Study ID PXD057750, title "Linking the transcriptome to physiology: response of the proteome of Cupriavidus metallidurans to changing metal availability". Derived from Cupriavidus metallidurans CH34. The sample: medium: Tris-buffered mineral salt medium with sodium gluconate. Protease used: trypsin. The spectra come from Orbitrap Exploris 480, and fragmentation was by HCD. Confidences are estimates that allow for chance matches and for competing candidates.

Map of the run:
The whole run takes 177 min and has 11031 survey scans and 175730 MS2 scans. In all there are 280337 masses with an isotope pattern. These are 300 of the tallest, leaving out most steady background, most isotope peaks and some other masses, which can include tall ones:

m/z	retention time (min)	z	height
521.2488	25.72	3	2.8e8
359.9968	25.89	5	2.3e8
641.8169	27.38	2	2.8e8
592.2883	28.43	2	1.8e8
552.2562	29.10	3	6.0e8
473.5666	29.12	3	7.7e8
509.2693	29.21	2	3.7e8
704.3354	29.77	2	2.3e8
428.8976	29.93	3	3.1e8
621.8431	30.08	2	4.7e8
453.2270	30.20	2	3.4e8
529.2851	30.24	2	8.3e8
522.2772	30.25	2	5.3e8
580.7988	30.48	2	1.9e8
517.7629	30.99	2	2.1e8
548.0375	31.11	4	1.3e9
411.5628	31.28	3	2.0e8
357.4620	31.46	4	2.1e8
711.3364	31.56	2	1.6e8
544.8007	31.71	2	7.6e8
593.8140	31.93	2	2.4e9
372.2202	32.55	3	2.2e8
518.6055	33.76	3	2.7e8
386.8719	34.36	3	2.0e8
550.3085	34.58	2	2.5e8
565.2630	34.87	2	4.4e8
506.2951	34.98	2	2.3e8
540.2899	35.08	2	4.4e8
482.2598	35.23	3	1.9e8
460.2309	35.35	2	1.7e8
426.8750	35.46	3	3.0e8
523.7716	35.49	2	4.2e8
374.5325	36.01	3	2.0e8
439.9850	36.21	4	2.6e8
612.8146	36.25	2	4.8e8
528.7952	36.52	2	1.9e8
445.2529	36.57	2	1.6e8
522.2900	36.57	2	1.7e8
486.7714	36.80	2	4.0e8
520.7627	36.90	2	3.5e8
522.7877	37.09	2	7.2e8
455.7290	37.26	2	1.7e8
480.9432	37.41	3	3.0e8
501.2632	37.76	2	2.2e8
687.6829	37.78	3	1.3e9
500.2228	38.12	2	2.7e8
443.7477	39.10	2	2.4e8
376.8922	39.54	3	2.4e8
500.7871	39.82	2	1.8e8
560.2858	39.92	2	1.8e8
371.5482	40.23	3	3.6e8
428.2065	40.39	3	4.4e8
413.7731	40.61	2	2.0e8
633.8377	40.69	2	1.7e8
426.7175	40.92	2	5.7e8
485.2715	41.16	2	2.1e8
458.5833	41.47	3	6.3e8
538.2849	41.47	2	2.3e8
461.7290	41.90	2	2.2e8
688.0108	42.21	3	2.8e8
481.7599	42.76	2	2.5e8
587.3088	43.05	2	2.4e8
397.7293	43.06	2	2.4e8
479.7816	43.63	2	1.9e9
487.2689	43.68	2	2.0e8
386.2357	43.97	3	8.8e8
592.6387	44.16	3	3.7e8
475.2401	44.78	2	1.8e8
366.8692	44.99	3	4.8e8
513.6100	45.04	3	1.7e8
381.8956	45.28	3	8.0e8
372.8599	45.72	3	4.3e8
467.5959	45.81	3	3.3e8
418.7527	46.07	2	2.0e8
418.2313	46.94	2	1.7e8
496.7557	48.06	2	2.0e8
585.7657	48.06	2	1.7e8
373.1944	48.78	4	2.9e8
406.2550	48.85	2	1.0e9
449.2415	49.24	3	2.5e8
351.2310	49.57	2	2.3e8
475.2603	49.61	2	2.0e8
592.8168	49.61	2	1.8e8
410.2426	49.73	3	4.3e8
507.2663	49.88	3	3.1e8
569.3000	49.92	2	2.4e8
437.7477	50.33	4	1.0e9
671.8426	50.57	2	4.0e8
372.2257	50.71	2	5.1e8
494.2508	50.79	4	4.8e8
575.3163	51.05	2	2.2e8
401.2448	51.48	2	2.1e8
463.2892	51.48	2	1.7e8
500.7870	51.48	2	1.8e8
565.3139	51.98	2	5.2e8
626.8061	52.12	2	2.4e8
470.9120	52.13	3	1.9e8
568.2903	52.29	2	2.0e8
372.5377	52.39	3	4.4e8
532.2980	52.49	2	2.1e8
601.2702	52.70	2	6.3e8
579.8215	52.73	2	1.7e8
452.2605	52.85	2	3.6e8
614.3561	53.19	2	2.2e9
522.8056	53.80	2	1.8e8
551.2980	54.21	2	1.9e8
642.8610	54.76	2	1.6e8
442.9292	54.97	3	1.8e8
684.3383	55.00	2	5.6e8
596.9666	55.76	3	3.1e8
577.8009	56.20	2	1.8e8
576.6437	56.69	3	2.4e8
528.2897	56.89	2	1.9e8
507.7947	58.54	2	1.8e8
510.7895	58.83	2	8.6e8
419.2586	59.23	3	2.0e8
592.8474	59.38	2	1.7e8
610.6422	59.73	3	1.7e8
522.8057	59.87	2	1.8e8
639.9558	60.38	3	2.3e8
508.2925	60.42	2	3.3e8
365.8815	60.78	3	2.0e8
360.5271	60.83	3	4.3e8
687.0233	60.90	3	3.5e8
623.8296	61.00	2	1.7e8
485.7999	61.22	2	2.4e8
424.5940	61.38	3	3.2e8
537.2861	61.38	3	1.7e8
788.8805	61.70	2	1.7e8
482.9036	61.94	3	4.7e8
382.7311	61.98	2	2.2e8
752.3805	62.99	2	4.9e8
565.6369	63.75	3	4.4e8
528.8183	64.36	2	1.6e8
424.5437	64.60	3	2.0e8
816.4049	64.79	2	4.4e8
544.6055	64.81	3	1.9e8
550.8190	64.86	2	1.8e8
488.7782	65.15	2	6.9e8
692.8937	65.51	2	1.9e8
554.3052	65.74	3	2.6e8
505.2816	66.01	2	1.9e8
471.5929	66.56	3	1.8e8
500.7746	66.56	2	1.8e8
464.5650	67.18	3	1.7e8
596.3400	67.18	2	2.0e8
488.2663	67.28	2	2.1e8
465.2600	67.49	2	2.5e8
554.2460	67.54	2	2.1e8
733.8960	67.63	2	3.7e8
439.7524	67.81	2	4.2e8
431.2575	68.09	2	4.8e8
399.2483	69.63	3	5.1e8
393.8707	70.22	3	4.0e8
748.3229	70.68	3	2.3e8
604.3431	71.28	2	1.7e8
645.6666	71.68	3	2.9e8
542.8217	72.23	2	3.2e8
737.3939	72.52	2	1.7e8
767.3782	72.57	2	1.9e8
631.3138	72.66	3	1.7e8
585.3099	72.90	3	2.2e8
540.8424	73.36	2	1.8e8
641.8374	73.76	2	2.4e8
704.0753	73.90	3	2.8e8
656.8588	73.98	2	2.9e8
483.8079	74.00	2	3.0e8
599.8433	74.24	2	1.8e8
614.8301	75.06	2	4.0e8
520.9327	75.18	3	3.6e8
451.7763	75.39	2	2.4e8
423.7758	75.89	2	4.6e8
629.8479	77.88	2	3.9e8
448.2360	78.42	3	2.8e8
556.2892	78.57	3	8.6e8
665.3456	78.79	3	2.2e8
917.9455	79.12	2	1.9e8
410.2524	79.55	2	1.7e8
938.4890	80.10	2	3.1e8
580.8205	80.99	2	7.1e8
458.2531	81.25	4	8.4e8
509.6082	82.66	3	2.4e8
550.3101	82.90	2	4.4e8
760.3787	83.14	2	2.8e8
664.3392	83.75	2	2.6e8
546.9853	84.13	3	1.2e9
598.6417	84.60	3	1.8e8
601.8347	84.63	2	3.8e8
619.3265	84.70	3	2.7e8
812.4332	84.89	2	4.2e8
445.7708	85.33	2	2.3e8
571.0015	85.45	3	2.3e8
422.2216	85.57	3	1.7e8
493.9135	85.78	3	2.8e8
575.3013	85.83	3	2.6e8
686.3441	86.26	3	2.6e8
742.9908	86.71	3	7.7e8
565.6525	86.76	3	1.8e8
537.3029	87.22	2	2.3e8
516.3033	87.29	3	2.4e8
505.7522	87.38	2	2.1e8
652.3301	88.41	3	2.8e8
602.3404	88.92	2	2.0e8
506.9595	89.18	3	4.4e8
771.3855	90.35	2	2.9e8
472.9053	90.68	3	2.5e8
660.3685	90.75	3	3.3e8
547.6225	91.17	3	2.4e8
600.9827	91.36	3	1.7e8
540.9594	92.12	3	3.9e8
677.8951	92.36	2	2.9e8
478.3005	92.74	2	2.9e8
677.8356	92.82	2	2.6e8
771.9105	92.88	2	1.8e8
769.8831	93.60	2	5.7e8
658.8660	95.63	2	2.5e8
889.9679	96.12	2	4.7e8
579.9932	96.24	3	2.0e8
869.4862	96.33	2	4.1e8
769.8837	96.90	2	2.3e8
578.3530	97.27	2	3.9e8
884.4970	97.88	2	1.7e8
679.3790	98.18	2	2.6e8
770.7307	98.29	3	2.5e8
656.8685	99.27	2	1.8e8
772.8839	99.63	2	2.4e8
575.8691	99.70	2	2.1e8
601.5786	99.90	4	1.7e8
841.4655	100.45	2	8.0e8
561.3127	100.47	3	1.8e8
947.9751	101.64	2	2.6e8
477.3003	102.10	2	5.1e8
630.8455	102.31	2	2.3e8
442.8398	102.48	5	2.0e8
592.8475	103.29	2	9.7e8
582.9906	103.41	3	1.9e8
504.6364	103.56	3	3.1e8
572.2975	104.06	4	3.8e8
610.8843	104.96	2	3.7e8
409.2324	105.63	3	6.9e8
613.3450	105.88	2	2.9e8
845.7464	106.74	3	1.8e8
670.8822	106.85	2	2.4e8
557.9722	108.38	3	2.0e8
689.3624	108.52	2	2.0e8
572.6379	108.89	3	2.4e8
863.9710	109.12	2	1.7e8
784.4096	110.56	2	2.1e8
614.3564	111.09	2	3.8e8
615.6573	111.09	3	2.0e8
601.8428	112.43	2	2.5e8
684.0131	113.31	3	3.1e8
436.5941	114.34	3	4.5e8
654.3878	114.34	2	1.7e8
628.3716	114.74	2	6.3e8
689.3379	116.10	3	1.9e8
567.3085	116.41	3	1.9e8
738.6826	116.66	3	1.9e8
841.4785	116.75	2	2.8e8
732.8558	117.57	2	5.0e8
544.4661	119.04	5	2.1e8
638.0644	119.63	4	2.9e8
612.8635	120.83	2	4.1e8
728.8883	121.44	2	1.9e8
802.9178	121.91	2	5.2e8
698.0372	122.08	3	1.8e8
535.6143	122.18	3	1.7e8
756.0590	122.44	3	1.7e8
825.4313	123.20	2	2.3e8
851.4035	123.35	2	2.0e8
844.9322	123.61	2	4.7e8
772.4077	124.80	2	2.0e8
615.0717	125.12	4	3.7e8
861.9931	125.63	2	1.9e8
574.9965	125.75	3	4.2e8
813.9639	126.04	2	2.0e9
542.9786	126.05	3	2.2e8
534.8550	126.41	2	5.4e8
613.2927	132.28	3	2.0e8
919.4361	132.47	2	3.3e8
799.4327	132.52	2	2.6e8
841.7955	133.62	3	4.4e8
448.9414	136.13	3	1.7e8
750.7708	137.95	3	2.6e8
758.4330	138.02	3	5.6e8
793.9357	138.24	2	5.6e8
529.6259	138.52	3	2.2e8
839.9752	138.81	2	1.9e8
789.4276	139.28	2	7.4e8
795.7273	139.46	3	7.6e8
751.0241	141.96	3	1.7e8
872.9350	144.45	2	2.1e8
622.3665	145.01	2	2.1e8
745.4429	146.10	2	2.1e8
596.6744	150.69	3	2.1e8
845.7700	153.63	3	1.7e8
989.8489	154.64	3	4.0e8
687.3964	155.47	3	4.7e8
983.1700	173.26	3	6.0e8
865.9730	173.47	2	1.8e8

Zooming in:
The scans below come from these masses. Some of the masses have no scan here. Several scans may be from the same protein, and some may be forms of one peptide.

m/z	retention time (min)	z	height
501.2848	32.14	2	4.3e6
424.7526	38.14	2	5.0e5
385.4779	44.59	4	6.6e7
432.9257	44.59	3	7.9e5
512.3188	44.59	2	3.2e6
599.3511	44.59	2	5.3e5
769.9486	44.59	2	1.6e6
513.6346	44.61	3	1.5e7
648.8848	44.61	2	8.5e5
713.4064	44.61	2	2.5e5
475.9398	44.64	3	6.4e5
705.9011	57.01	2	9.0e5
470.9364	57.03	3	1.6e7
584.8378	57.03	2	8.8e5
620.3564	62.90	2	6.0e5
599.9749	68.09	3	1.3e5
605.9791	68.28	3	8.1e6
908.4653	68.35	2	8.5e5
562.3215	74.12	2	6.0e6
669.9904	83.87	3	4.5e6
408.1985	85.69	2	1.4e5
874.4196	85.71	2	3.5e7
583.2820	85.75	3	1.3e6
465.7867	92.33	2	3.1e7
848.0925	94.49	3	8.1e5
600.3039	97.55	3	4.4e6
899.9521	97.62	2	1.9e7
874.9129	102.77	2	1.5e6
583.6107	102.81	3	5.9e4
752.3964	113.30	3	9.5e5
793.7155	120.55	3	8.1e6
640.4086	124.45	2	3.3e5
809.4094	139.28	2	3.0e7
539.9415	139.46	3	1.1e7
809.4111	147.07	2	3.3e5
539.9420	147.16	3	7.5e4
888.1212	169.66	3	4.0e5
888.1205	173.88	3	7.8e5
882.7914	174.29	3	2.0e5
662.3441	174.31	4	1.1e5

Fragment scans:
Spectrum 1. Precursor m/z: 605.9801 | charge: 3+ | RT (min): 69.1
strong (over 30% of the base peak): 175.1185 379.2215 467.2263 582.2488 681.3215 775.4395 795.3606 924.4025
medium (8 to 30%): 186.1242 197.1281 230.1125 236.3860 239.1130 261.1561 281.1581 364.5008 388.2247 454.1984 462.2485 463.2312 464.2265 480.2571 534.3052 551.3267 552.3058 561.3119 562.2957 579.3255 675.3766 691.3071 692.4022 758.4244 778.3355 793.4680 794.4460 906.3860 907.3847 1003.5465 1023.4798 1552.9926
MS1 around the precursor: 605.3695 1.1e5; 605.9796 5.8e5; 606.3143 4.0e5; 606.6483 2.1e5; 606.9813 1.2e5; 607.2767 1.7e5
Ranked matches:
- QLTHVLTVENVDYER | 0.99
Source protein: Ribosome maturation factor RimP (rimP, Q1LLR4)
Annotation: 175.1185 y1; 239.1130 int TH; 281.1581 b5-H2O^2; 388.2247 b7-H2O^2; 454.1984 y7-NH3^2; 462.2485 b4-H2O; 463.2312 b4-NH3; 467.2263 y3; 480.2571 b4; 551.3267 a5; 561.3119 b5-H2O; 562.2957 b5-NH3; 579.3255 b5; 582.2488 y4; 675.3766 b6-NH3; 681.3215 y5; 692.4022 b6; 775.4395 b7-H2O; 778.3355 y6-NH3; 793.4680 b7; 795.3606 y6; 906.3860 y7-H2O; 907.3847 y7-NH3; 924.4025 y7; 1003.5465 b9-H2O; 1023.4798 y8

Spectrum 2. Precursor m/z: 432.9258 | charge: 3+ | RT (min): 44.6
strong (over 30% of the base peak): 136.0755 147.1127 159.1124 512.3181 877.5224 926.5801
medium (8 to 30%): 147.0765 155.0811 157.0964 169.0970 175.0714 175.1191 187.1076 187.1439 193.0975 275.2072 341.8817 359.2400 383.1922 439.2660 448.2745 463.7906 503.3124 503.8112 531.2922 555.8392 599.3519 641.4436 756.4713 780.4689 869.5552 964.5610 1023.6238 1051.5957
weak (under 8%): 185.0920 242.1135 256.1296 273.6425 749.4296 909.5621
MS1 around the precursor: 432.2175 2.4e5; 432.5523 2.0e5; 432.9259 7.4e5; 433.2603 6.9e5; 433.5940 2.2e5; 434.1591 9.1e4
Ranked matches:
- VSSPGLDRPLKK | 0.99
Source protein: Ribosome maturation factor RimP (rimP, Q1LLR4)
Annotation: 147.0765 int SS-CO; 147.1127 y1; 155.0811 int PG; 157.0964 int SP-CO; 159.1124 a2; 169.0970 b2-H2O; 175.0714 int SS; 185.0920 int SP; 187.1076 b2; 242.1135 int SPG; 256.1296 b3-H2O; 275.2072 y2; 341.8817 y9^3; 383.1922 int PGLD; 463.7906 y8^2; 503.3124 y9-H2O^2; 503.8112 y9-H2O^2 iso1; 512.3181 y9^2; 555.8392 y10^2; 599.3519 y11^2; 641.4436 y5; 756.4713 y6; 869.5552 y7; 926.5801 y8; 1023.6238 y9

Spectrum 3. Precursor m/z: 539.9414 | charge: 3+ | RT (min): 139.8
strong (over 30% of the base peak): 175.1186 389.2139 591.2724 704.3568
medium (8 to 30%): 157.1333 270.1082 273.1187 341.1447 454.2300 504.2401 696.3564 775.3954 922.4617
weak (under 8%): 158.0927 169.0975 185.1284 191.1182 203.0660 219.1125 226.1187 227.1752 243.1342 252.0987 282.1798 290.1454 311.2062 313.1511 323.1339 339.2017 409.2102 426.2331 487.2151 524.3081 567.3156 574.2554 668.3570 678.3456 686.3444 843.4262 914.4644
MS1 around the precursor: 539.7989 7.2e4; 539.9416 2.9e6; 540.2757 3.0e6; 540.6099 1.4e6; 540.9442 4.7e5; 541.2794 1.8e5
Ranked matches:
- DGPALLEFAISDVDR | 0.99
Source protein: Ribosome maturation factor RimP (rimP, Q1LLR4)
Annotation: 157.1333 int AL-CO; 158.0927 y1-NH3; 169.0975 int PA; 175.1186 y1; 185.1284 int AL; 191.1182 int FA-CO; 203.0660 int SD; 219.1125 int FA; 226.1187 int GPA; 227.1752 int LL; 243.1342 int LE; 252.0987 b3-H2O; 270.1082 b3; 273.1187 y2-NH3; 282.1798 int PAL; 290.1454 y2; 313.1511 a4; 323.1339 b4-H2O; 339.2017 int GPAL; 341.1447 b4; 389.2139 y3; 426.2331 a5; 454.2300 b5; 487.2151 y4-NH3; 504.2401 y4; 524.3081 int PALLE; 567.3156 b6; 591.2724 y5; 668.3570 a7; 678.3456 b7-H2O; 686.3444 y6-H2O; 696.3564 b7; 704.3568 y6; 775.3954 y7; 843.4262 b8; 914.4644 b9; 922.4617 y8

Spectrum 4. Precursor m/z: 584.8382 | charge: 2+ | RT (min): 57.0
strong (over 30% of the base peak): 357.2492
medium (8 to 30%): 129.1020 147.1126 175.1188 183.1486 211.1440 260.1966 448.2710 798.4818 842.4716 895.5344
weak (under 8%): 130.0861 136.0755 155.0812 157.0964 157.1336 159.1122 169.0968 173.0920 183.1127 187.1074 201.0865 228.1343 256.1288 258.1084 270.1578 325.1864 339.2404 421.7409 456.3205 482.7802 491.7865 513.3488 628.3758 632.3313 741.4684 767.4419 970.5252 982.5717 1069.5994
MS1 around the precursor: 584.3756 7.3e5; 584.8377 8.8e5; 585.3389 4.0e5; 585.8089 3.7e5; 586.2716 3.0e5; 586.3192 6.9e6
Compared with scan 2, the neutral mass is about 128.09 Da lighter. Recurring here: that scan's b2 and y1. Moved by the same mass, divided by the ion's charge: scan 2's y5 to 513.3488 (y4 here), y6 to 628.3758 (y5 here), y8 to 798.4818 (y7 here), y9 to 895.5344 (y8 here), y9^2 to 448.2710 (y8^2 here).
Ranked matches:
- VSSPGLDRPLK | 0.99
Source protein: Ribosome maturation factor RimP (rimP, Q1LLR4)
Annotation: 129.1020 y1-H2O; 130.0861 y1-NH3; 147.1126 y1; 155.0812 int PG; 159.1122 a2; 169.0968 b2-H2O; 183.1486 int PL-CO; 187.1074 b2; 211.1440 int PL; 256.1288 b3-H2O; 260.1966 y2; 339.2404 y3-H2O; 357.2492 y3; 448.2710 y8^2; 482.7802 y9-H2O^2; 491.7865 y9^2; 513.3488 y4; 628.3758 y5; 798.4818 y7; 895.5344 y8; 982.5717 y9; 1069.5994 y10

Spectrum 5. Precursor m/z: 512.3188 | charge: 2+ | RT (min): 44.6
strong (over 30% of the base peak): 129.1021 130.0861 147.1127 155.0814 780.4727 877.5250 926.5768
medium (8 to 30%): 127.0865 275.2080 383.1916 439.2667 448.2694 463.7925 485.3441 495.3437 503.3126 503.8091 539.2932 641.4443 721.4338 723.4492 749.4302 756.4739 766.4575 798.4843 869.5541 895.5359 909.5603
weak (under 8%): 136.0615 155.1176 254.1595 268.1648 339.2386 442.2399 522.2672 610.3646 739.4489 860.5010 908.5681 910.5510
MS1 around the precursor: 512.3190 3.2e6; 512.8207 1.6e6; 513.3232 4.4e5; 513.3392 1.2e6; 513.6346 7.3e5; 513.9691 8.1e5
Against scan 2, this peptide measures about 273.13 Da lighter. The two peak together, so the shorter may have broken off the longer in the ion source. The peaks in common include scan 2's y1, y2, y5, y6, y7, y8 and y8^2.
Ranked matches:
- PGLDRPLKK | 0.99
Source protein: Ribosome maturation factor RimP (rimP, Q1LLR4)
Annotation: 127.0865 a2; 129.1021 y1-H2O; 130.0861 y1-NH3; 147.1127 y1; 155.0814 b2; 254.1595 int RP; 268.1648 b3; 275.2080 y2; 339.2386 int PLK; 383.1916 b4; 439.2667 b8^2; 442.2399 int GLDR; 463.7925 y8^2; 485.3441 y4; 495.3437 int RPLK; 503.3126 p-H2O^2; 503.8091 p-NH3^2; 522.2672 b5-NH3; 539.2932 b5; 641.4443 y5; 721.4338 a7; 739.4489 y6-NH3; 749.4302 b7; 756.4739 y6; 860.5010 b8-NH3; 869.5541 y7; 877.5250 b8; 908.5681 y8-H2O; 926.5768 y8

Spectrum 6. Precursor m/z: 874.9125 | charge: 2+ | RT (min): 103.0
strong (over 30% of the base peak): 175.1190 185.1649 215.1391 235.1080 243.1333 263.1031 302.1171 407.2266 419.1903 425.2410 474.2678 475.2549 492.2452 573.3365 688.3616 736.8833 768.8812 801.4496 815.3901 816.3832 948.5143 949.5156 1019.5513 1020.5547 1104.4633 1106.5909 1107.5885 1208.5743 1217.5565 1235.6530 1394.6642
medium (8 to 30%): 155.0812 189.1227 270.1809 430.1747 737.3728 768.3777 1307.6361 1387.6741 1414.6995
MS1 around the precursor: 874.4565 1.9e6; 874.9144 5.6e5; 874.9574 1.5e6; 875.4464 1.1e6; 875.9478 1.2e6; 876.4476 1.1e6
Ranked matches:
- N[Deamidated]FVGILC[Carbamidomethyl]EPAGDAGAEK | 0.90
Source protein: Ribosome maturation factor RimP (rimP, Q1LLR4)
Annotation: 235.1080 a2; 263.1031 b2; 270.1809 int VGI; 419.1903 b4; 475.2549 y5; 815.3901 y9; 1104.4633 y11; 1217.5565 y12; 1387.6741 y14

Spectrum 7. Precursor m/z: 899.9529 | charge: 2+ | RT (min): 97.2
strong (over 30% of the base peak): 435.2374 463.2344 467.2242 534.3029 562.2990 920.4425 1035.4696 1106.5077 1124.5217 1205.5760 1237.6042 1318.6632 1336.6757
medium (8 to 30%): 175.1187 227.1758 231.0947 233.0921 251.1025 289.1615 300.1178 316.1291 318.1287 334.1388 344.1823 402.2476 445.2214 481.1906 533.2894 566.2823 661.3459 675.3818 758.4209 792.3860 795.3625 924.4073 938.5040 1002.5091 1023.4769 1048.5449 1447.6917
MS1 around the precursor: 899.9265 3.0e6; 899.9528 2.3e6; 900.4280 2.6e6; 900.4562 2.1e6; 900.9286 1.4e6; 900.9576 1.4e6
Against scan 1, the neutral mass is about 17.03 Da lighter. The peaks in common include scan 1's y1, y3, y6, y7 and y8. Shifted by that mass: scan 1's b4 to 463.2344, b5 to 562.2990, b6 to 675.3818.
Ranked matches:
- [Gln->pyro-Glu]-QLTHVLTVENVDYER | 0.99
Source protein: Ribosome maturation factor RimP (rimP, Q1LLR4)
Annotation: 175.1187 y1; 435.2374 a4; 445.2214 b4-H2O; 463.2344 b4; 467.2242 y3; 534.3029 a5; 562.2990 b5; 675.3818 b6; 758.4209 b7-H2O; 795.3625 y6; 924.4073 y7; 1023.4769 y8; 1106.5077 y9-H2O; 1124.5217 y9; 1237.6042 y10; 1318.6632 y11-H2O; 1336.6757 y11
Probably mixed in: YSTEIVADQMQMLGGR, charge 2, m/z 899.93; its peaks: 251.1025 b2; 289.1615 y3; 402.2476 y4; 481.1906 b4; 533.2894 y5; 661.3459 y6; 792.3860 y7; 920.4425 y8; 1035.4696 y9; 1205.5760 y11

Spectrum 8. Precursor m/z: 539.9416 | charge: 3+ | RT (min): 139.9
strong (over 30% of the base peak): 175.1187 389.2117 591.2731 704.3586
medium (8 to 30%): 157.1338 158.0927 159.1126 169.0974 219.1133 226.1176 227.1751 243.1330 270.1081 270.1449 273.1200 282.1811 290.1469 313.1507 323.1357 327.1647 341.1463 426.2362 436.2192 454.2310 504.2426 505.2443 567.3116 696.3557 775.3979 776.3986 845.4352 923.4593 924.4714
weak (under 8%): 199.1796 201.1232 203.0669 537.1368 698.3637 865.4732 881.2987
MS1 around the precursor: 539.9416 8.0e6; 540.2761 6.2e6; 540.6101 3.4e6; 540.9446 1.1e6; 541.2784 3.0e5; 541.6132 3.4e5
Same precursor as scan 3 and at about the same time. The peaks in common include scan 3's b7, y1, y2, y3, y4, y5, y6 and y7.
Ranked matches:
- DGPALLEFAISDVDR | 0.99
Source protein: Ribosome maturation factor RimP (rimP, Q1LLR4)
Annotation: 158.0927 y1-NH3; 169.0974 int PA; 175.1187 y1; 199.1796 int LL-CO; 201.1232 int IS; 203.0669 int SD; 219.1133 int FA; 226.1176 int GPA; 227.1751 int LL; 243.1330 int LE; 270.1081 b3; 273.1200 y2-NH3; 282.1811 int PAL; 290.1469 y2; 313.1507 a4; 323.1357 b4-H2O; 341.1463 b4; 389.2117 y3; 426.2362 a5; 436.2192 b5-H2O; 454.2310 b5; 504.2426 y4; 567.3116 b6; 591.2731 y5; 696.3557 b7; 704.3586 y6; 775.3979 y7

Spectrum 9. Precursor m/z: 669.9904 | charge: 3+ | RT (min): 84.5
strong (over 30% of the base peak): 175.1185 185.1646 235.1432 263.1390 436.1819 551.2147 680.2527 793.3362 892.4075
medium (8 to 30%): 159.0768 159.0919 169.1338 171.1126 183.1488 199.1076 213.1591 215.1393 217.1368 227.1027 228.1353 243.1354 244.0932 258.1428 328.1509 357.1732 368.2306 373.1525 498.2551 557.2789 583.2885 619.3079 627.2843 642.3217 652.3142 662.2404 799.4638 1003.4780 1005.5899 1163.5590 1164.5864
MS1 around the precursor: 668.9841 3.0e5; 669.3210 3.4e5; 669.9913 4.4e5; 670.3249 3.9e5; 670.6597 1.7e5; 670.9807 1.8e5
Ranked matches:
- VYIDQPETGIVIEDC[Carbamidomethyl]EK | 0.99
Source protein: Ribosome maturation factor RimP (rimP, Q1LLR4)
Annotation: 159.0768 int TG; 171.1126 int GI; 185.1646 int IV-CO; 199.1076 int PE-CO; 213.1591 int IV; 215.1393 int IE-CO; 227.1027 int PE; 235.1432 a2; 243.1354 int IE; 244.0932 int DQ; 258.1428 y2-H2O; 263.1390 b2; 328.1509 int PET; 436.1819 y3; 498.2551 int PETGI; 551.2147 y4; 619.3079 b5; 662.2404 y5-H2O; 680.2527 y5; 793.3362 y6; 892.4075 y7; 1003.4780 b9; 1163.5590 y10

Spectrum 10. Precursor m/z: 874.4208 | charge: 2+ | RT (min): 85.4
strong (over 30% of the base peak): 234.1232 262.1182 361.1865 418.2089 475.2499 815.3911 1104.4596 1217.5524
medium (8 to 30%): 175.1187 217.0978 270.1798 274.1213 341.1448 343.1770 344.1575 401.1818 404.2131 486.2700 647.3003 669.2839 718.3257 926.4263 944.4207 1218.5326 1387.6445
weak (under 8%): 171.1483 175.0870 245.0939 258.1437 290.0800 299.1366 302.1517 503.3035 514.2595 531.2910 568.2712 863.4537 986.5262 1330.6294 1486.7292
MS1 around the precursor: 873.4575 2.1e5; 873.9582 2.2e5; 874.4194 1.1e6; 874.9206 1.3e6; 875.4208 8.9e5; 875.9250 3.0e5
Relative to scan 6, this peptide measures about 0.98 Da lighter. Recurring here: that scan's y5, y9, y11, y12 and y14. Moved by the same mass: that scan's b2 to 262.1182, b4 to 418.2089.
Ranked matches:
- NFVGILC[Carbamidomethyl]EPAGDAGAEK | 0.99
Source protein: Ribosome maturation factor RimP (rimP, Q1LLR4)
Annotation: 234.1232 a2; 245.0939 b2-NH3; 258.1437 y2-H2O; 262.1182 b2; 270.1798 int VGI; 274.1213 int LC[Carbamidomethyl]; 290.0800 int C[Carbamidomethyl]E; 341.1448 int PAGD; 343.1770 b3-H2O; 344.1575 b3-NH3; 361.1865 b3; 401.1818 b4-NH3; 404.2131 y4; 418.2089 b4; 475.2499 y5; 514.2595 b5-NH3; 531.2910 b5; 647.3003 y7; 718.3257 y8; 815.3911 y9; 926.4263 y10-H2O; 944.4207 y10; 1104.4596 y11; 1217.5524 y12; 1330.6294 y13; 1387.6445 y14; 1486.7292 y15

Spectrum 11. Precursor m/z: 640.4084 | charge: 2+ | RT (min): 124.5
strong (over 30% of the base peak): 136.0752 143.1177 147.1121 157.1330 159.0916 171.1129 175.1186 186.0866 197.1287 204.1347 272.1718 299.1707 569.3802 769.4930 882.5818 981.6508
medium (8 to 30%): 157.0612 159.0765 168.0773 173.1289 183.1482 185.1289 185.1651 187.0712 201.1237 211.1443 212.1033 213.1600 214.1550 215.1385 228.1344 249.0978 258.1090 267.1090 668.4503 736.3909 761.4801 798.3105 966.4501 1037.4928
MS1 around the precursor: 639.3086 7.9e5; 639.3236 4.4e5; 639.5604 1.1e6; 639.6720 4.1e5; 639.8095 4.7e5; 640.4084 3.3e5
Ranked matches:
- QGIVLTVPLALR | 0.99
Source protein: N-acetyl-gamma-glutamyl-phosphate reductase (argC1, Q1LMH9)
Annotation: 168.0773 b2-H2O; 175.1186 y1; 186.0866 b2; 299.1707 b3; 569.3802 y5; 668.4503 y6; 769.4930 y7; 882.5818 y8; 981.6508 y9

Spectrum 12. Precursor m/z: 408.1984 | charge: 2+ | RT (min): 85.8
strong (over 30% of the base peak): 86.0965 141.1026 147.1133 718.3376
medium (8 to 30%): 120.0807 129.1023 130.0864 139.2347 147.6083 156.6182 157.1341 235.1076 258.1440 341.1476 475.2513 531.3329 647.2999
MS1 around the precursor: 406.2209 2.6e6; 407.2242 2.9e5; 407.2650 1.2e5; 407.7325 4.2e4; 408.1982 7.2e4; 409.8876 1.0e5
Against scan 10, this peptide measures about 932.44 Da lighter. The two peak together, so the shorter may have broken off the longer in the ion source. Recurring here: scan 10's y5, y7 and y8.
Ranked matches:
- PAGDAGAEK | 0.99
Source protein: Ribosome maturation factor RimP (rimP, Q1LLR4)
Annotation: 129.1023 y1-H2O; 130.0864 y1-NH3; 141.1026 a2; 147.1133 y1; 258.1440 y2-H2O; 341.1476 b4; 475.2513 y5; 647.2999 y7; 718.3376 y8

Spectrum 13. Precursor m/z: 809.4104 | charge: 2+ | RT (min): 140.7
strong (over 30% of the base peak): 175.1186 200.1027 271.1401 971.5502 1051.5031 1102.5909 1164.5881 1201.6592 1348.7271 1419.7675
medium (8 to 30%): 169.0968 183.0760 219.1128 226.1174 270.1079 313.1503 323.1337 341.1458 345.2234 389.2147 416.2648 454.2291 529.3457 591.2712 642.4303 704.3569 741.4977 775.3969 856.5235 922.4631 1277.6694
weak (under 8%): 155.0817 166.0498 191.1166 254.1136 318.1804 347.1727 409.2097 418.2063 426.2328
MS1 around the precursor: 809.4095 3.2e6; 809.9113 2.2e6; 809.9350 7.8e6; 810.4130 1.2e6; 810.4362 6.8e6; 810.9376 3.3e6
Same neutral mass as scan 8, in a different charge state. Shared peaks include scan 8's b3, b4, b5, y1, y3, y5, y6 and y7.
Ranked matches:
- DGPALLEFAISDVDR | 0.99
Source protein: Ribosome maturation factor RimP (rimP, Q1LLR4)
Annotation: 175.1186 y1; 226.1174 int GPA; 270.1079 b3; 313.1503 a4; 323.1337 b4-H2O; 341.1458 b4; 389.2147 y3; 426.2328 a5; 454.2291 b5; 591.2712 y5; 704.3569 y6; 775.3969 y7; 922.4631 y8; 1051.5031 y9; 1164.5881 y10; 1277.6694 y11
Probably mixed in: AQAFVMDDVLLAGLR, charge 2, m/z 809.94; its peaks: 200.1027 b2; 271.1401 b3; 345.2234 y3; 418.2063 b4; 529.3457 y5; 642.4303 y6; 741.4977 y7; 856.5235 y8; 971.5502 y9; 1102.5909 y10; 1201.6592 y11; 1348.7271 y12; 1419.7675 y13

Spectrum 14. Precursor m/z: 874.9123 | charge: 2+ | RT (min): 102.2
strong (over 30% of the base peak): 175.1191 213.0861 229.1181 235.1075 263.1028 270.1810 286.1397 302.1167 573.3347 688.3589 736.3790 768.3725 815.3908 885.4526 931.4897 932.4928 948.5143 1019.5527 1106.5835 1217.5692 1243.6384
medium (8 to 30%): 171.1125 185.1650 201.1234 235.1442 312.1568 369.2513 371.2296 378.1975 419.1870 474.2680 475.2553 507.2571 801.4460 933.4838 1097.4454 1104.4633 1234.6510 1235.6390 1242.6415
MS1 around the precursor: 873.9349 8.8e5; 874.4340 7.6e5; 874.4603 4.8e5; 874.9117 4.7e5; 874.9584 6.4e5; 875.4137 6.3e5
Same precursor as scan 6. Recurring here: that scan's b2, b4, y5, y9, y11 and y12.
Ranked matches:
- N[Deamidated]FVGILC[Carbamidomethyl]EPAGDAGAEK | 0.75
Source protein: Ribosome maturation factor RimP (rimP, Q1LLR4), if the peptide is right
Annotation: 235.1075 a2; 263.1028 b2; 419.1870 b4; 475.2553 y5; 815.3908 y9; 1104.4633 y11; 1217.5692 y12

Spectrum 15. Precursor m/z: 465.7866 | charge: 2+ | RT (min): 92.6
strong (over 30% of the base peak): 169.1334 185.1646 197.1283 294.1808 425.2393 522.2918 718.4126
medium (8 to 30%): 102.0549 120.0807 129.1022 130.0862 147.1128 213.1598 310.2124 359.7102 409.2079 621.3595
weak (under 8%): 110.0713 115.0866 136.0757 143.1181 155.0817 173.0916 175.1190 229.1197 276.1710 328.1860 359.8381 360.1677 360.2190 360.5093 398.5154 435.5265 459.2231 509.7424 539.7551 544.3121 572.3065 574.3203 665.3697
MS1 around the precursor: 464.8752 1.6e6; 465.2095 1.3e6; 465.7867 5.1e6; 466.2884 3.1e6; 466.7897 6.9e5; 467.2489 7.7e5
Ranked matches:
- LVPVIDFK | 0.99
Source protein: Ribosome maturation factor RimP (rimP, Q1LLR4)
Annotation: 120.0807 imm(F); 129.1022 y1-H2O; 130.0862 y1-NH3; 147.1128 y1; 169.1334 int VP-CO; 185.1646 a2; 197.1283 int VP; 213.1598 b2; 229.1197 int ID; 276.1710 y2-H2O; 294.1808 y2; 310.2124 b3; 328.1860 int VID; 359.7102 y6^2; 409.2079 y3; 425.2393 int PVID; 522.2918 y4; 572.3065 int PVIDF; 621.3595 y5; 718.4126 y6

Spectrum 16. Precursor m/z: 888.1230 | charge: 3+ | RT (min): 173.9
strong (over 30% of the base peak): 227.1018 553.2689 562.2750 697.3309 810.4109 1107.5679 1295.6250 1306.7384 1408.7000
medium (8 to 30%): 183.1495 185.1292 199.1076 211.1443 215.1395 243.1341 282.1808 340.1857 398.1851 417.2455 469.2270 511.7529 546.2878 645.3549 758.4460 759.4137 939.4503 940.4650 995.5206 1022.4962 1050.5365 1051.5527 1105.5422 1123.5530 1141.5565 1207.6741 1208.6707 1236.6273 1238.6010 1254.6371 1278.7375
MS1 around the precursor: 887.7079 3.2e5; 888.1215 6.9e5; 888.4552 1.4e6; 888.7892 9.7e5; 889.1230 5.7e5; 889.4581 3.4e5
Ranked matches:
- M[Oxidation]HLADLIETTLIGMGYELVELER | 0.99
Source protein: Ribosome maturation factor RimP (rimP, Q1LLR4)
Annotation: 185.1292 int LA; 215.1395 int TL; 243.1341 int IE; 398.1851 b3; 417.2455 y3; 469.2270 b4; 511.7529 b9-H2O^2; 546.2878 y4; 562.2750 b10-H2O^2; 645.3549 y5; 697.3309 b6; 758.4460 y6; 810.4109 b7; 939.4503 b8; 1022.4962 b9-H2O; 1050.5365 y8; 1107.5679 y9; 1123.5530 b20^2; 1141.5565 b10; 1236.6273 b11-H2O; 1238.6010 y10; 1254.6371 b11; 1295.6250 y11; 1408.7000 y12

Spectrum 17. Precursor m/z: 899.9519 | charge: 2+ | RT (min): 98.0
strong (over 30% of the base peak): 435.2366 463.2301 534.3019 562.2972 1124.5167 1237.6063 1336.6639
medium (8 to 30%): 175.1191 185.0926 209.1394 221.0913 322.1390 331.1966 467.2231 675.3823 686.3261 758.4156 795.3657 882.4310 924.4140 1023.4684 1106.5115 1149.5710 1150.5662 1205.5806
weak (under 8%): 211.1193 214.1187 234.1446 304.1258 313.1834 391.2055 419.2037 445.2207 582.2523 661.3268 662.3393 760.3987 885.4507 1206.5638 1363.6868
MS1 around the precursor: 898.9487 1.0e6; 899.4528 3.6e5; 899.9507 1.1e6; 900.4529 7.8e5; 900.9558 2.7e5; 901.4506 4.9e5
The same precursor as scan 7. The peaks in common include scan 7's y1, y3, y6, y7, y8, y9, y10 and y11.
Ranked matches:
- [Gln->pyro-Glu]-QLTHVLTVENVDYER | 0.99
Source protein: Ribosome maturation factor RimP (rimP, Q1LLR4)
Annotation: 175.1191 y1; 214.1187 int NV; 435.2366 a4; 445.2207 b4-H2O; 463.2301 b4; 467.2231 y3; 534.3019 a5; 562.2972 b5; 582.2523 y4; 675.3823 b6; 758.4156 b7-H2O; 795.3657 y6; 924.4140 y7; 1023.4684 y8; 1106.5115 y9-H2O; 1124.5167 y9; 1237.6063 y10; 1336.6639 y11

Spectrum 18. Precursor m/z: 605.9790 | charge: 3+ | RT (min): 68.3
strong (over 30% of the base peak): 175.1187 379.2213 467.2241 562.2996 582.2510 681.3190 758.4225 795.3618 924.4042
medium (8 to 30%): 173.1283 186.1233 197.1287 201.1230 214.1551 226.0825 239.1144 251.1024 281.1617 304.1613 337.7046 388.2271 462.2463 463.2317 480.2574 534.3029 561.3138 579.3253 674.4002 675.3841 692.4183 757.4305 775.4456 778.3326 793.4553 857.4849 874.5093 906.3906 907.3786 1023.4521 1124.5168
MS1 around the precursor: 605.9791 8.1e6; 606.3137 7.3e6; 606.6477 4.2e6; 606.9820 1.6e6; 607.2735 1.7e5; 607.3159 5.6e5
The same precursor as scan 1. Recurring here: that scan's b5, b7, y1, y3, y4, y5, y6 and y7.
Ranked matches:
- QLTHVLTVENVDYER | 0.99
Source protein: Ribosome maturation factor RimP (rimP, Q1LLR4)
Annotation: 173.1283 int TV-CO; 175.1187 y1; 201.1230 int TV; 214.1551 a2; 239.1144 int TH; 281.1617 b5-H2O^2; 304.1613 y2; 337.7046 b6-H2O^2; 388.2271 b7-H2O^2; 462.2463 b4-H2O; 463.2317 b4-NH3; 467.2241 y3; 480.2574 b4; 561.3138 b5-H2O; 562.2996 b5-NH3; 579.3253 b5; 582.2510 y4; 674.4002 b6-H2O; 675.3841 b6-NH3; 681.3190 y5; 775.4456 b7-H2O; 778.3326 y6-NH3; 793.4553 b7; 795.3618 y6; 874.5093 b8-H2O; 906.3906 y7-H2O; 907.3786 y7-NH3; 924.4042 y7; 1124.5168 y9

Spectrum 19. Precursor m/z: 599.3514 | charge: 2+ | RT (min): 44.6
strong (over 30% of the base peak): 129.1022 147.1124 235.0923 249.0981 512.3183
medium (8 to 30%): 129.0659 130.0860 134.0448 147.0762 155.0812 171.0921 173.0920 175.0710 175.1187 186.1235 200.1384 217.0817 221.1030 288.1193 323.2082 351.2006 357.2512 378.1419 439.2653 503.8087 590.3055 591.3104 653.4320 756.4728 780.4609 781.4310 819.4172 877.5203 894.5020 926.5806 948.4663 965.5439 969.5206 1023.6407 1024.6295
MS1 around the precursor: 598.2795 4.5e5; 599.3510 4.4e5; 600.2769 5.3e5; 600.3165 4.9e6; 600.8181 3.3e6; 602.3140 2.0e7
Against scan 2, the neutral mass is about 99.07 Da lighter. The two peak together, so the shorter may have broken off the longer in the ion source. Recurring here: scan 2's y1, y6, y8 and y9^2.
Ranked matches:
- SSPGLDRPLKK | 0.85
Source protein: Ribosome maturation factor RimP (rimP, Q1LLR4)
Annotation: 129.1022 y1-H2O; 130.0860 y1-NH3; 147.0762 a2; 147.1124 y1; 175.0710 b2; 503.8087 y9-NH3^2; 512.3183 y9^2; 756.4728 y6; 926.5806 y8

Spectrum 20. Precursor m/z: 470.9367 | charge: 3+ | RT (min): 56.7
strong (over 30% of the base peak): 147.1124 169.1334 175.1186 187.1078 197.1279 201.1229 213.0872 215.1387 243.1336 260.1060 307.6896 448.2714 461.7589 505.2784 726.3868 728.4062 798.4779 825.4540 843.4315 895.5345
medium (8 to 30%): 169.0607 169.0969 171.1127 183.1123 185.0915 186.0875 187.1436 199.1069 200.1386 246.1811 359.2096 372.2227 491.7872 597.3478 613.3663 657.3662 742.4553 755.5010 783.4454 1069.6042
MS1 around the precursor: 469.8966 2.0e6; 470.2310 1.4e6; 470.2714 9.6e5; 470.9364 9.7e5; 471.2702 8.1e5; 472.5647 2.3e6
Compared with scan 4, the neutral mass is about 242.13 Da heavier. The two peak together, so the shorter may have broken off the longer in the ion source. Recurring here: that scan's y1, y7, y8, y8^2, y9^2 and y10.
Ranked matches:
- LEVSSPGLDRPLK | 0.99
Source protein: Ribosome maturation factor RimP (rimP, Q1LLR4)
Annotation: 147.1124 y1; 215.1387 a2; 243.1336 b2; 448.2714 y8^2; 491.7872 y9^2; 798.4779 y7; 895.5345 y8; 1069.6042 y10

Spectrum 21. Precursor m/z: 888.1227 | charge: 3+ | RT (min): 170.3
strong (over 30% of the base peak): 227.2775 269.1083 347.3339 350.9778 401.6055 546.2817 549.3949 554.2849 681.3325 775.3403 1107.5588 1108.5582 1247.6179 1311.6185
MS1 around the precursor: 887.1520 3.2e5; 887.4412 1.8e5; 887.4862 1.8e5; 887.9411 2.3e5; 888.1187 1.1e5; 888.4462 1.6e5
Ranked matches:
- MHLADLIETTLIGM[Oxidation]GYELVELER | 0.60
Source protein: Ribosome maturation factor RimP (rimP, Q1LLR4), if the peptide is right
Annotation: 269.1083 b2; 546.2817 y4; 554.2849 y9^2; 681.3325 b6; 1107.5588 y9; 1247.6179 y11-CH4SO; 1311.6185 y11

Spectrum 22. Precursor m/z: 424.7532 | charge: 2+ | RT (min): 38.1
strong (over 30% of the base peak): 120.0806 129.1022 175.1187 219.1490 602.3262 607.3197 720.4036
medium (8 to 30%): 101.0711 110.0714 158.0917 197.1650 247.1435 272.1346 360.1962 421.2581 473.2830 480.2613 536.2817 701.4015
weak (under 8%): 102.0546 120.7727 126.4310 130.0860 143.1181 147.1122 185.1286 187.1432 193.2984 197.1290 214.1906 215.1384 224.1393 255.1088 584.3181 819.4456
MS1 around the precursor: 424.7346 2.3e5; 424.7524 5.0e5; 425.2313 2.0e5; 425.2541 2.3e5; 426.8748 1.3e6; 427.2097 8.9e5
Ranked matches:
- KLADFVR | 0.95
Source protein: Ribosome maturation factor RimP (rimP, Q1LLR4)
Annotation: 120.0806 imm(F); 158.0917 y1-NH3; 175.1187 y1; 185.1286 int LA; 214.1906 a2; 219.1490 int FV-CO; 247.1435 int FV; 421.2581 y3; 536.2817 y4; 607.3197 y5; 720.4036 y6

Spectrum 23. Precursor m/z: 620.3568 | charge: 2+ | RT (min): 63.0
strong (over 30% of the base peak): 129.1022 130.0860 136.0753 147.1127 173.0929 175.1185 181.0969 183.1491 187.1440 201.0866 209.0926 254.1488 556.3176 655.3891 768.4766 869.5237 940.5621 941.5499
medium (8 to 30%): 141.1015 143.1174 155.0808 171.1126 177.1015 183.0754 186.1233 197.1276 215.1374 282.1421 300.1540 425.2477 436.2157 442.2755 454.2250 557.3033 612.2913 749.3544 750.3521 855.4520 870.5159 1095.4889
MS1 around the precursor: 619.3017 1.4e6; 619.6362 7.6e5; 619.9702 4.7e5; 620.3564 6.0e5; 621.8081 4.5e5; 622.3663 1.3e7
Ranked matches:
- EAVATIVNPAVR | 0.99
Source protein: N-acetyl-gamma-glutamyl-phosphate reductase (argC1, Q1LMH9)
Annotation: 143.1174 int AV-CO; 171.1126 int AV; 173.0929 a2; 175.1185 y1; 183.0754 b2-H2O; 187.1440 int TI-CO; 197.1276 int TI-H2O; 201.0866 b2; 215.1374 int TI; 282.1421 b3-H2O; 300.1540 b3; 425.2477 y4-NH3; 442.2755 y4; 454.2250 b5-H2O; 556.3176 y5; 655.3891 y6; 768.4766 y7; 869.5237 y8; 940.5621 y9

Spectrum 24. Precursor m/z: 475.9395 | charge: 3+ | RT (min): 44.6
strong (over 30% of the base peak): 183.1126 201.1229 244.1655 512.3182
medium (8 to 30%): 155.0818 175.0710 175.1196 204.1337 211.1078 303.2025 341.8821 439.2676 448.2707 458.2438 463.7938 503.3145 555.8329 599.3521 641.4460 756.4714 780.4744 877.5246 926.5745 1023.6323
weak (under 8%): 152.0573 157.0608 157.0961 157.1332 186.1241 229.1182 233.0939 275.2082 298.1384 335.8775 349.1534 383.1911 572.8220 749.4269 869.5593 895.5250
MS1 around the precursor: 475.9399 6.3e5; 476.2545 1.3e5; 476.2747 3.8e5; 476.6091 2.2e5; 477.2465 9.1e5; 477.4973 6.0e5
Relative to scan 2, this peptide measures about 129.04 Da heavier. Recurring here: that scan's y6, y7, y8, y8^2, y9, y9^2, y10^2 and y11^2.
Ranked matches:
- EVSSPGLDRPLKK | 0.99
Source protein: Ribosome maturation factor RimP (rimP, Q1LLR4)
Annotation: 155.0818 int PG; 157.0608 int SS-H2O; 175.0710 int SS; 201.1229 a2; 211.1078 b2-H2O; 229.1182 b2; 275.2082 y2; 298.1384 b3-H2O; 383.1911 int PGLD; 463.7938 y8^2; 503.3145 y9-H2O^2; 512.3182 y9^2; 555.8329 y10^2; 599.3521 y11^2; 641.4460 y5; 756.4714 y6; 869.5593 y7; 926.5745 y8; 1023.6323 y9

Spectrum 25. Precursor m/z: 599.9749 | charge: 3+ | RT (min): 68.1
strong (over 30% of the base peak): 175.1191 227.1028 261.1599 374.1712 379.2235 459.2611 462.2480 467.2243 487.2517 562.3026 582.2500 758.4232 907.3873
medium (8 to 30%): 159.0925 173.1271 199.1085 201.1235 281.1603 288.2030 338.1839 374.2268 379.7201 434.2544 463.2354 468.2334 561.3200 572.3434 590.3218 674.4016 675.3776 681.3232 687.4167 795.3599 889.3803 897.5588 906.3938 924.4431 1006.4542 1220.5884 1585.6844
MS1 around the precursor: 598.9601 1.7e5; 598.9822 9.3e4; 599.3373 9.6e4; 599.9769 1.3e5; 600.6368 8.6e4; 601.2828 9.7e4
Relative to scan 18, the neutral mass is about 18.01 Da lighter. The peaks in common include scan 18's y1, y3, y4, y5 and y6.
Ranked matches:
- QLTHVLT[Dehydrated]VENVDYER | 0.80
- QLTHVLTVE[Dehydrated]NVDYER | 0.05
Too few site-determining ions to place the modification firmly.
Source protein: Ribosome maturation factor RimP (rimP, Q1LLR4)
Annotation (top candidate): 175.1191 y1; 281.1603 b5-H2O^2; 338.1839 int THV; 379.2235 b7-H2O^2; 462.2480 b4-H2O; 463.2354 b4-NH3; 467.2243 y3; 561.3200 b5-H2O; 562.3026 b5-NH3; 582.2500 y4; 674.4016 b6-H2O; 675.3776 b6-NH3; 681.3232 y5; 758.4232 b7-NH3; 795.3599 y6; 906.3938 y7-H2O; 907.3873 y7-NH3; 1006.4542 y8-NH3

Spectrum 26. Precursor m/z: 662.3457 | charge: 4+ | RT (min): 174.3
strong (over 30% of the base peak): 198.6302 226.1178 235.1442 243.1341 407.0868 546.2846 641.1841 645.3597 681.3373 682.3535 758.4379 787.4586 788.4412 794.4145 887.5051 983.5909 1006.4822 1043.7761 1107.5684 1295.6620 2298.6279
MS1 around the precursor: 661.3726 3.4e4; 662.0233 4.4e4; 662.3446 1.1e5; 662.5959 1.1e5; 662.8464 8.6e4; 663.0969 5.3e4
Relative to scan 16, the neutral mass is about 15.99 Da lighter. The peaks in common include that scan's y4, y5, y6 and y9. Shifted by that mass: scan 16's b6 to 681.3373, b7 to 794.4145.
Ranked matches:
- MHLADLIETTLIGMGYELVELER | 0.90
Source protein: Ribosome maturation factor RimP (rimP, Q1LLR4)
Annotation: 243.1341 int IE; 546.2846 y4; 645.3597 y5; 681.3373 b6; 758.4379 y6; 794.4145 b7; 1107.5684 y9

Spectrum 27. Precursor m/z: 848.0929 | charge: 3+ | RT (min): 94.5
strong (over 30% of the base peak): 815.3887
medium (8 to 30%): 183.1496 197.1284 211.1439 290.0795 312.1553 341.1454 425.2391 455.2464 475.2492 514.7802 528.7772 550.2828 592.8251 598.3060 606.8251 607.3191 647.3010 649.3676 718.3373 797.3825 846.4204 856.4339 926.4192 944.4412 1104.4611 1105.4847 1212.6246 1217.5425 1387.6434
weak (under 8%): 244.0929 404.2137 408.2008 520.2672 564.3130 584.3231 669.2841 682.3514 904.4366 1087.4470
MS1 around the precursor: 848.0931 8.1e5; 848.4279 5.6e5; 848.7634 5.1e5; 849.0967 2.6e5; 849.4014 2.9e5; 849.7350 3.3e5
Relative to scan 10, this peptide measures about 794.43 Da heavier. The peaks in common include that scan's y5, y7, y8, y9, y10, y11, y12 and y14. Moved by the same mass: scan 10's b4 to 1212.6246 (b11 here).
Ranked matches:
- LPVNGQK[Carboxymethyl]NFVGILC[Carbamidomethyl]EPAGDAGAEK | 0.65
Source protein: Ribosome maturation factor RimP (rimP, Q1LLR4), if the peptide is right
Annotation: 183.1496 a2; 197.1284 int PV; 211.1439 b2; 244.0929 int AGD; 290.0795 int C[Carbamidomethyl]E; 341.1454 int PAGD; 404.2137 y4; 408.2008 y9^2; 455.2464 b8^2; 475.2492 y5; 520.2672 b9-NH3^2; 528.7772 b9^2; 598.3060 b11-NH3^2; 606.8251 b11^2; 647.3010 y7; 682.3514 int PVNGQK[Carboxymethyl]; 718.3373 y8; 797.3825 y9-H2O; 815.3887 y9; 926.4192 y10-H2O; 944.4412 y10; 1087.4470 y11-NH3; 1104.4611 y11; 1212.6246 b11; 1217.5425 y12; 1387.6434 y14

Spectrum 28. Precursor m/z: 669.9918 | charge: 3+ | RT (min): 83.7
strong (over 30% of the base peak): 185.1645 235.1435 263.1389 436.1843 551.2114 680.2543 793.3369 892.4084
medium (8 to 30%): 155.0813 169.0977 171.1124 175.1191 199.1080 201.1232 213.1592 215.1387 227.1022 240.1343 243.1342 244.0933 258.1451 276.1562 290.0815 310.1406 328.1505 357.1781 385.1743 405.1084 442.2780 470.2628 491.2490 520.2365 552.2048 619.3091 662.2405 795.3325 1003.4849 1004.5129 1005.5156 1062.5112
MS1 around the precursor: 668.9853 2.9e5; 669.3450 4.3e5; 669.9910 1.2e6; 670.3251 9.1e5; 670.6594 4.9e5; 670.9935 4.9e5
Same precursor as scan 9. Shared peaks include scan 9's b2, b5, y3, y4, y5, y6 and y7.
Ranked matches:
- VYIDQPETGIVIEDC[Carbamidomethyl]EK | 0.99
Source protein: Ribosome maturation factor RimP (rimP, Q1LLR4)
Annotation: 171.1124 int GI; 185.1645 int IV-CO; 199.1080 int PE-CO; 213.1592 int IV; 215.1387 int IE-CO; 227.1022 int PE; 235.1435 a2; 243.1342 int IE; 244.0933 int DQ; 258.1451 y2-H2O; 263.1389 b2; 276.1562 y2; 290.0815 int C[Carbamidomethyl]E; 310.1406 int PET-H2O; 328.1505 int PET; 357.1781 int IDQ; 385.1743 int PETG; 405.1084 int EDC[Carbamidomethyl]; 436.1843 y3; 491.2490 b4; 520.2365 int YIDQ; 551.2114 y4; 619.3091 b5; 662.2405 y5-H2O; 680.2543 y5; 793.3369 y6; 892.4084 y7; 1062.5112 y9

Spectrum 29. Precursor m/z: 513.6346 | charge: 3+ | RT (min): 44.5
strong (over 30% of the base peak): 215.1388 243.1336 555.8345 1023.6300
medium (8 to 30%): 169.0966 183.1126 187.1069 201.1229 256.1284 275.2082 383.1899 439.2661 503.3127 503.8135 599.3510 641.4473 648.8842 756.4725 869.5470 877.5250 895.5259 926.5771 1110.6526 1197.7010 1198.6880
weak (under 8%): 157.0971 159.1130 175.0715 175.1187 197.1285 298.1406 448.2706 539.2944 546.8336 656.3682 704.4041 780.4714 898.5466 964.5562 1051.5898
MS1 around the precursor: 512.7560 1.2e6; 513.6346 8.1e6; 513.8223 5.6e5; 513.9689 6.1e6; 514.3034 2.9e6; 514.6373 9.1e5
Against scan 24, this peptide measures about 113.09 Da heavier. Recurring here: that scan's y2, y5, y6, y8, y9, y10^2 and y11^2.
Ranked matches:
- LEVSSPGLDRPLKK | 0.99
Source protein: Ribosome maturation factor RimP (rimP, Q1LLR4)
Annotation: 159.1130 int VS-CO; 169.0966 int VS-H2O; 175.0715 int SS; 187.1069 int VS; 215.1388 a2; 243.1336 b2; 275.2082 y2; 383.1899 int PGLD; 503.3127 y9-H2O^2; 503.8135 y9-H2O^2 iso1; 539.2944 int PGLDR; 546.8336 y10-H2O^2; 555.8345 y10^2; 599.3510 y11^2; 641.4473 y5; 648.8842 y12^2; 704.4041 y13-H2O^2; 756.4725 y6; 926.5771 y8; 1023.6300 y9; 1110.6526 y10; 1197.7010 y11

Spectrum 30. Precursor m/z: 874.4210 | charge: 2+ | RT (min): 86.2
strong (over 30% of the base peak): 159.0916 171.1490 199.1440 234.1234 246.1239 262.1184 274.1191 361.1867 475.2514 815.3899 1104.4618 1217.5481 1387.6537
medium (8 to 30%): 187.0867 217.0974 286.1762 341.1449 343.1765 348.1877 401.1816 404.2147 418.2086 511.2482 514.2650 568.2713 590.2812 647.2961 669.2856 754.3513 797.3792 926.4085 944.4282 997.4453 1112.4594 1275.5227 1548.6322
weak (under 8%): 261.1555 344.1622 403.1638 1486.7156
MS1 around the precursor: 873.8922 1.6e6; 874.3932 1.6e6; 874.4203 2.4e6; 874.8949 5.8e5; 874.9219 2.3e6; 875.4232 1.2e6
The same precursor as scan 10. Shared peaks include scan 10's y5, y7, y9, y10, y11, y12, y14 and y15.
Ranked matches:
- NFVGILC[Carbamidomethyl]EPAGDAGAEK | 0.99
Source protein: Ribosome maturation factor RimP (rimP, Q1LLR4)
Annotation: 234.1234 a2; 262.1184 b2; 341.1449 int PAGD; 343.1765 b3-H2O; 344.1622 b3-NH3; 361.1867 b3; 401.1816 b4-NH3; 403.1638 int LC[Carbamidomethyl]E; 404.2147 y4; 418.2086 b4; 475.2514 y5; 514.2650 b5-NH3; 590.2812 y6; 647.2961 y7; 797.3792 y9-H2O; 815.3899 y9; 944.4282 y10; 1104.4618 y11; 1217.5481 y12; 1387.6537 y14; 1486.7156 y15
Probably mixed in: VVSWYDNEWGYSNK, charge 2, m/z 873.89; its peaks: 199.1440 b2; 261.1555 y2; 286.1762 b3; 348.1877 y3; 511.2482 y4; 568.2713 y5; 754.3513 y6; 1112.4594 y9; 1275.5227 y10; 1548.6322 y12

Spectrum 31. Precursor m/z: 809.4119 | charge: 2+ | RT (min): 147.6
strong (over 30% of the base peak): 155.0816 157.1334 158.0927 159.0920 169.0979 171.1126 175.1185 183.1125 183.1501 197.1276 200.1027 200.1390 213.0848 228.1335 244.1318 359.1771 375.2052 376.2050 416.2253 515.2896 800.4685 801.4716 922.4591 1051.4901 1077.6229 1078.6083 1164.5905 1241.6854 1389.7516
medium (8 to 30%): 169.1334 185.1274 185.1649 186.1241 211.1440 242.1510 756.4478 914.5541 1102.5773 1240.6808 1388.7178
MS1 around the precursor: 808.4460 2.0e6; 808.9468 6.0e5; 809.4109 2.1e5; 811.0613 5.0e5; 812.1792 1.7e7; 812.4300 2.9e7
Same precursor as scan 13, but 7 min later. Recurring here: that scan's y1, y8, y9 and y10.
Ranked matches:
- DGPALLEFAISDVDR | 0.90
Source protein: Ribosome maturation factor RimP (rimP, Q1LLR4)
Annotation: 158.0927 y1-NH3; 175.1185 y1; 922.4591 y8; 1051.4901 y9; 1164.5905 y10

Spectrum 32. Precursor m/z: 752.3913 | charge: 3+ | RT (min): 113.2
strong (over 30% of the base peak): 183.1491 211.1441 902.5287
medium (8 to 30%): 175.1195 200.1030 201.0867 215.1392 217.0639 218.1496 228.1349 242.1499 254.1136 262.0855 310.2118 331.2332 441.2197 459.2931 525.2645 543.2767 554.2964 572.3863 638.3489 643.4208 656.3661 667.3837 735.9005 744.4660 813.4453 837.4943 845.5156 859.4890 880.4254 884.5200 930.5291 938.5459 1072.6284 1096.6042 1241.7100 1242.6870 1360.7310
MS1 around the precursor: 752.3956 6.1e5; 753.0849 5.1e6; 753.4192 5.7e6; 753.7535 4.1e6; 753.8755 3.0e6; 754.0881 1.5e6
Ranked matches:
- SSPIVFIDGDQGTTGLLIHER | 0.90
Source protein: N-acetyl-gamma-glutamyl-phosphate reductase (argC1, Q1LMH9)
Annotation: 175.1195 y1; 254.1136 b3-H2O; 441.2197 y3; 554.2964 y4; 667.3837 y5; 837.4943 y7; 938.5459 y8; 1096.6042 y10
Probably mixed in: GAAETLLIQGGSSGIGTTAIQIAK, charge 3, m/z 753.08; its peaks: 200.1030 b3; 218.1496 y2; 331.2332 y3; 459.2931 y4; 543.2767 b6; 902.5287 y9; 1072.6284 y11

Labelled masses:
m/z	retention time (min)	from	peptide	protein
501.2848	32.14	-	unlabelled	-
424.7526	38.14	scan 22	KLADFVR	rimP
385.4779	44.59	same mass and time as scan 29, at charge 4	LEVSSPGLDRPLKK	rimP
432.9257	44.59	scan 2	VSSPGLDRPLKK	rimP
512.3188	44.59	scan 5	PGLDRPLKK	rimP
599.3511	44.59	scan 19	SSPGLDRPLKK	rimP
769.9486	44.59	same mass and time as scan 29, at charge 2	LEVSSPGLDRPLKK	rimP
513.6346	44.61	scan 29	LEVSSPGLDRPLKK	rimP
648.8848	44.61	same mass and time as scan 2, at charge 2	VSSPGLDRPLKK	rimP
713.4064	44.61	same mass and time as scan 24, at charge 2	EVSSPGLDRPLKK	rimP
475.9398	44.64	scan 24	EVSSPGLDRPLKK	rimP
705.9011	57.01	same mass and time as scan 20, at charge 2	LEVSSPGLDRPLK	rimP
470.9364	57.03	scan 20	LEVSSPGLDRPLK	rimP
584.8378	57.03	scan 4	VSSPGLDRPLK	rimP
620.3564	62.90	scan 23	EAVATIVNPAVR	argC1
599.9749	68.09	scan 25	QLTHVLT[Dehydrated]VENVDYER (site uncertain)	rimP
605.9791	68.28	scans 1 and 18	QLTHVLTVENVDYER	rimP
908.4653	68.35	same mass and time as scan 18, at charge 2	QLTHVLTVENVDYER	rimP
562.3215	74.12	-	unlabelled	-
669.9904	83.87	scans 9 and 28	VYIDQPETGIVIEDC[Carbamidomethyl]EK	rimP
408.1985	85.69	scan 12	PAGDAGAEK	rimP
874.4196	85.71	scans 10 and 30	NFVGILC[Carbamidomethyl]EPAGDAGAEK	rimP
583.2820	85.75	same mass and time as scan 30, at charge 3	NFVGILC[Carbamidomethyl]EPAGDAGAEK	rimP
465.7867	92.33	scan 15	LVPVIDFK	rimP
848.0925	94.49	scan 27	LPVNGQK[Carboxymethyl]NFVGILC[Carbamidomethyl]EPAGDAGAEK (uncertain)	rimP, if the peptide is right
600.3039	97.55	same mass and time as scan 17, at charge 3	[Gln->pyro-Glu]-QLTHVLTVENVDYER	rimP
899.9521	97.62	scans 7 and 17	[Gln->pyro-Glu]-QLTHVLTVENVDYER	rimP
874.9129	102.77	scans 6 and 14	N[Deamidated]FVGILC[Carbamidomethyl]EPAGDAGAEK	rimP
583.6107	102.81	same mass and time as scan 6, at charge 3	N[Deamidated]FVGILC[Carbamidomethyl]EPAGDAGAEK	rimP
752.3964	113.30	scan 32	SSPIVFIDGDQGTTGLLIHER	argC1
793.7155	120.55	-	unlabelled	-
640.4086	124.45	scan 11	QGIVLTVPLALR	argC1
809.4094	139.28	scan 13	DGPALLEFAISDVDR	rimP
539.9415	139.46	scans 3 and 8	DGPALLEFAISDVDR	rimP
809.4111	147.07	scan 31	DGPALLEFAISDVDR	rimP
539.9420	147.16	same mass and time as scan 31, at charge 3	DGPALLEFAISDVDR	rimP
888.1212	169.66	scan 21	MHLADLIETTLIGM[Oxidation]GYELVELER (uncertain)	rimP, if the peptide is right
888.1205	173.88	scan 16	M[Oxidation]HLADLIETTLIGMGYELVELER	rimP
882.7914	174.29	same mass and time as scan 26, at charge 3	MHLADLIETTLIGMGYELVELER	rimP
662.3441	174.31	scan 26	MHLADLIETTLIGMGYELVELER	rimP

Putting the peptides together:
- Scans 1, 2, 3, 4, 5, 6, 7, 8, 9, 10, 12, 13, 15, 16, 17, 18, 19, 20, 22, 24, 25, 26, 28, 29, 30 and 31: 15 peptides of Ribosome maturation factor RimP (rimP, Q1LLR4). These scans cover residues 1-23, 31-47, 51-85, 104-120, 129-143 and 146-153 of its 162 residues. Scans 14, 21 and 27 may belong here too.
- Scans 11, 23 and 32: 3 peptides of N-acetyl-gamma-glutamyl-phosphate reductase (argC1, Q1LMH9). These scans cover residues 2-22, 66-77 and 207-218 of its 309 residues.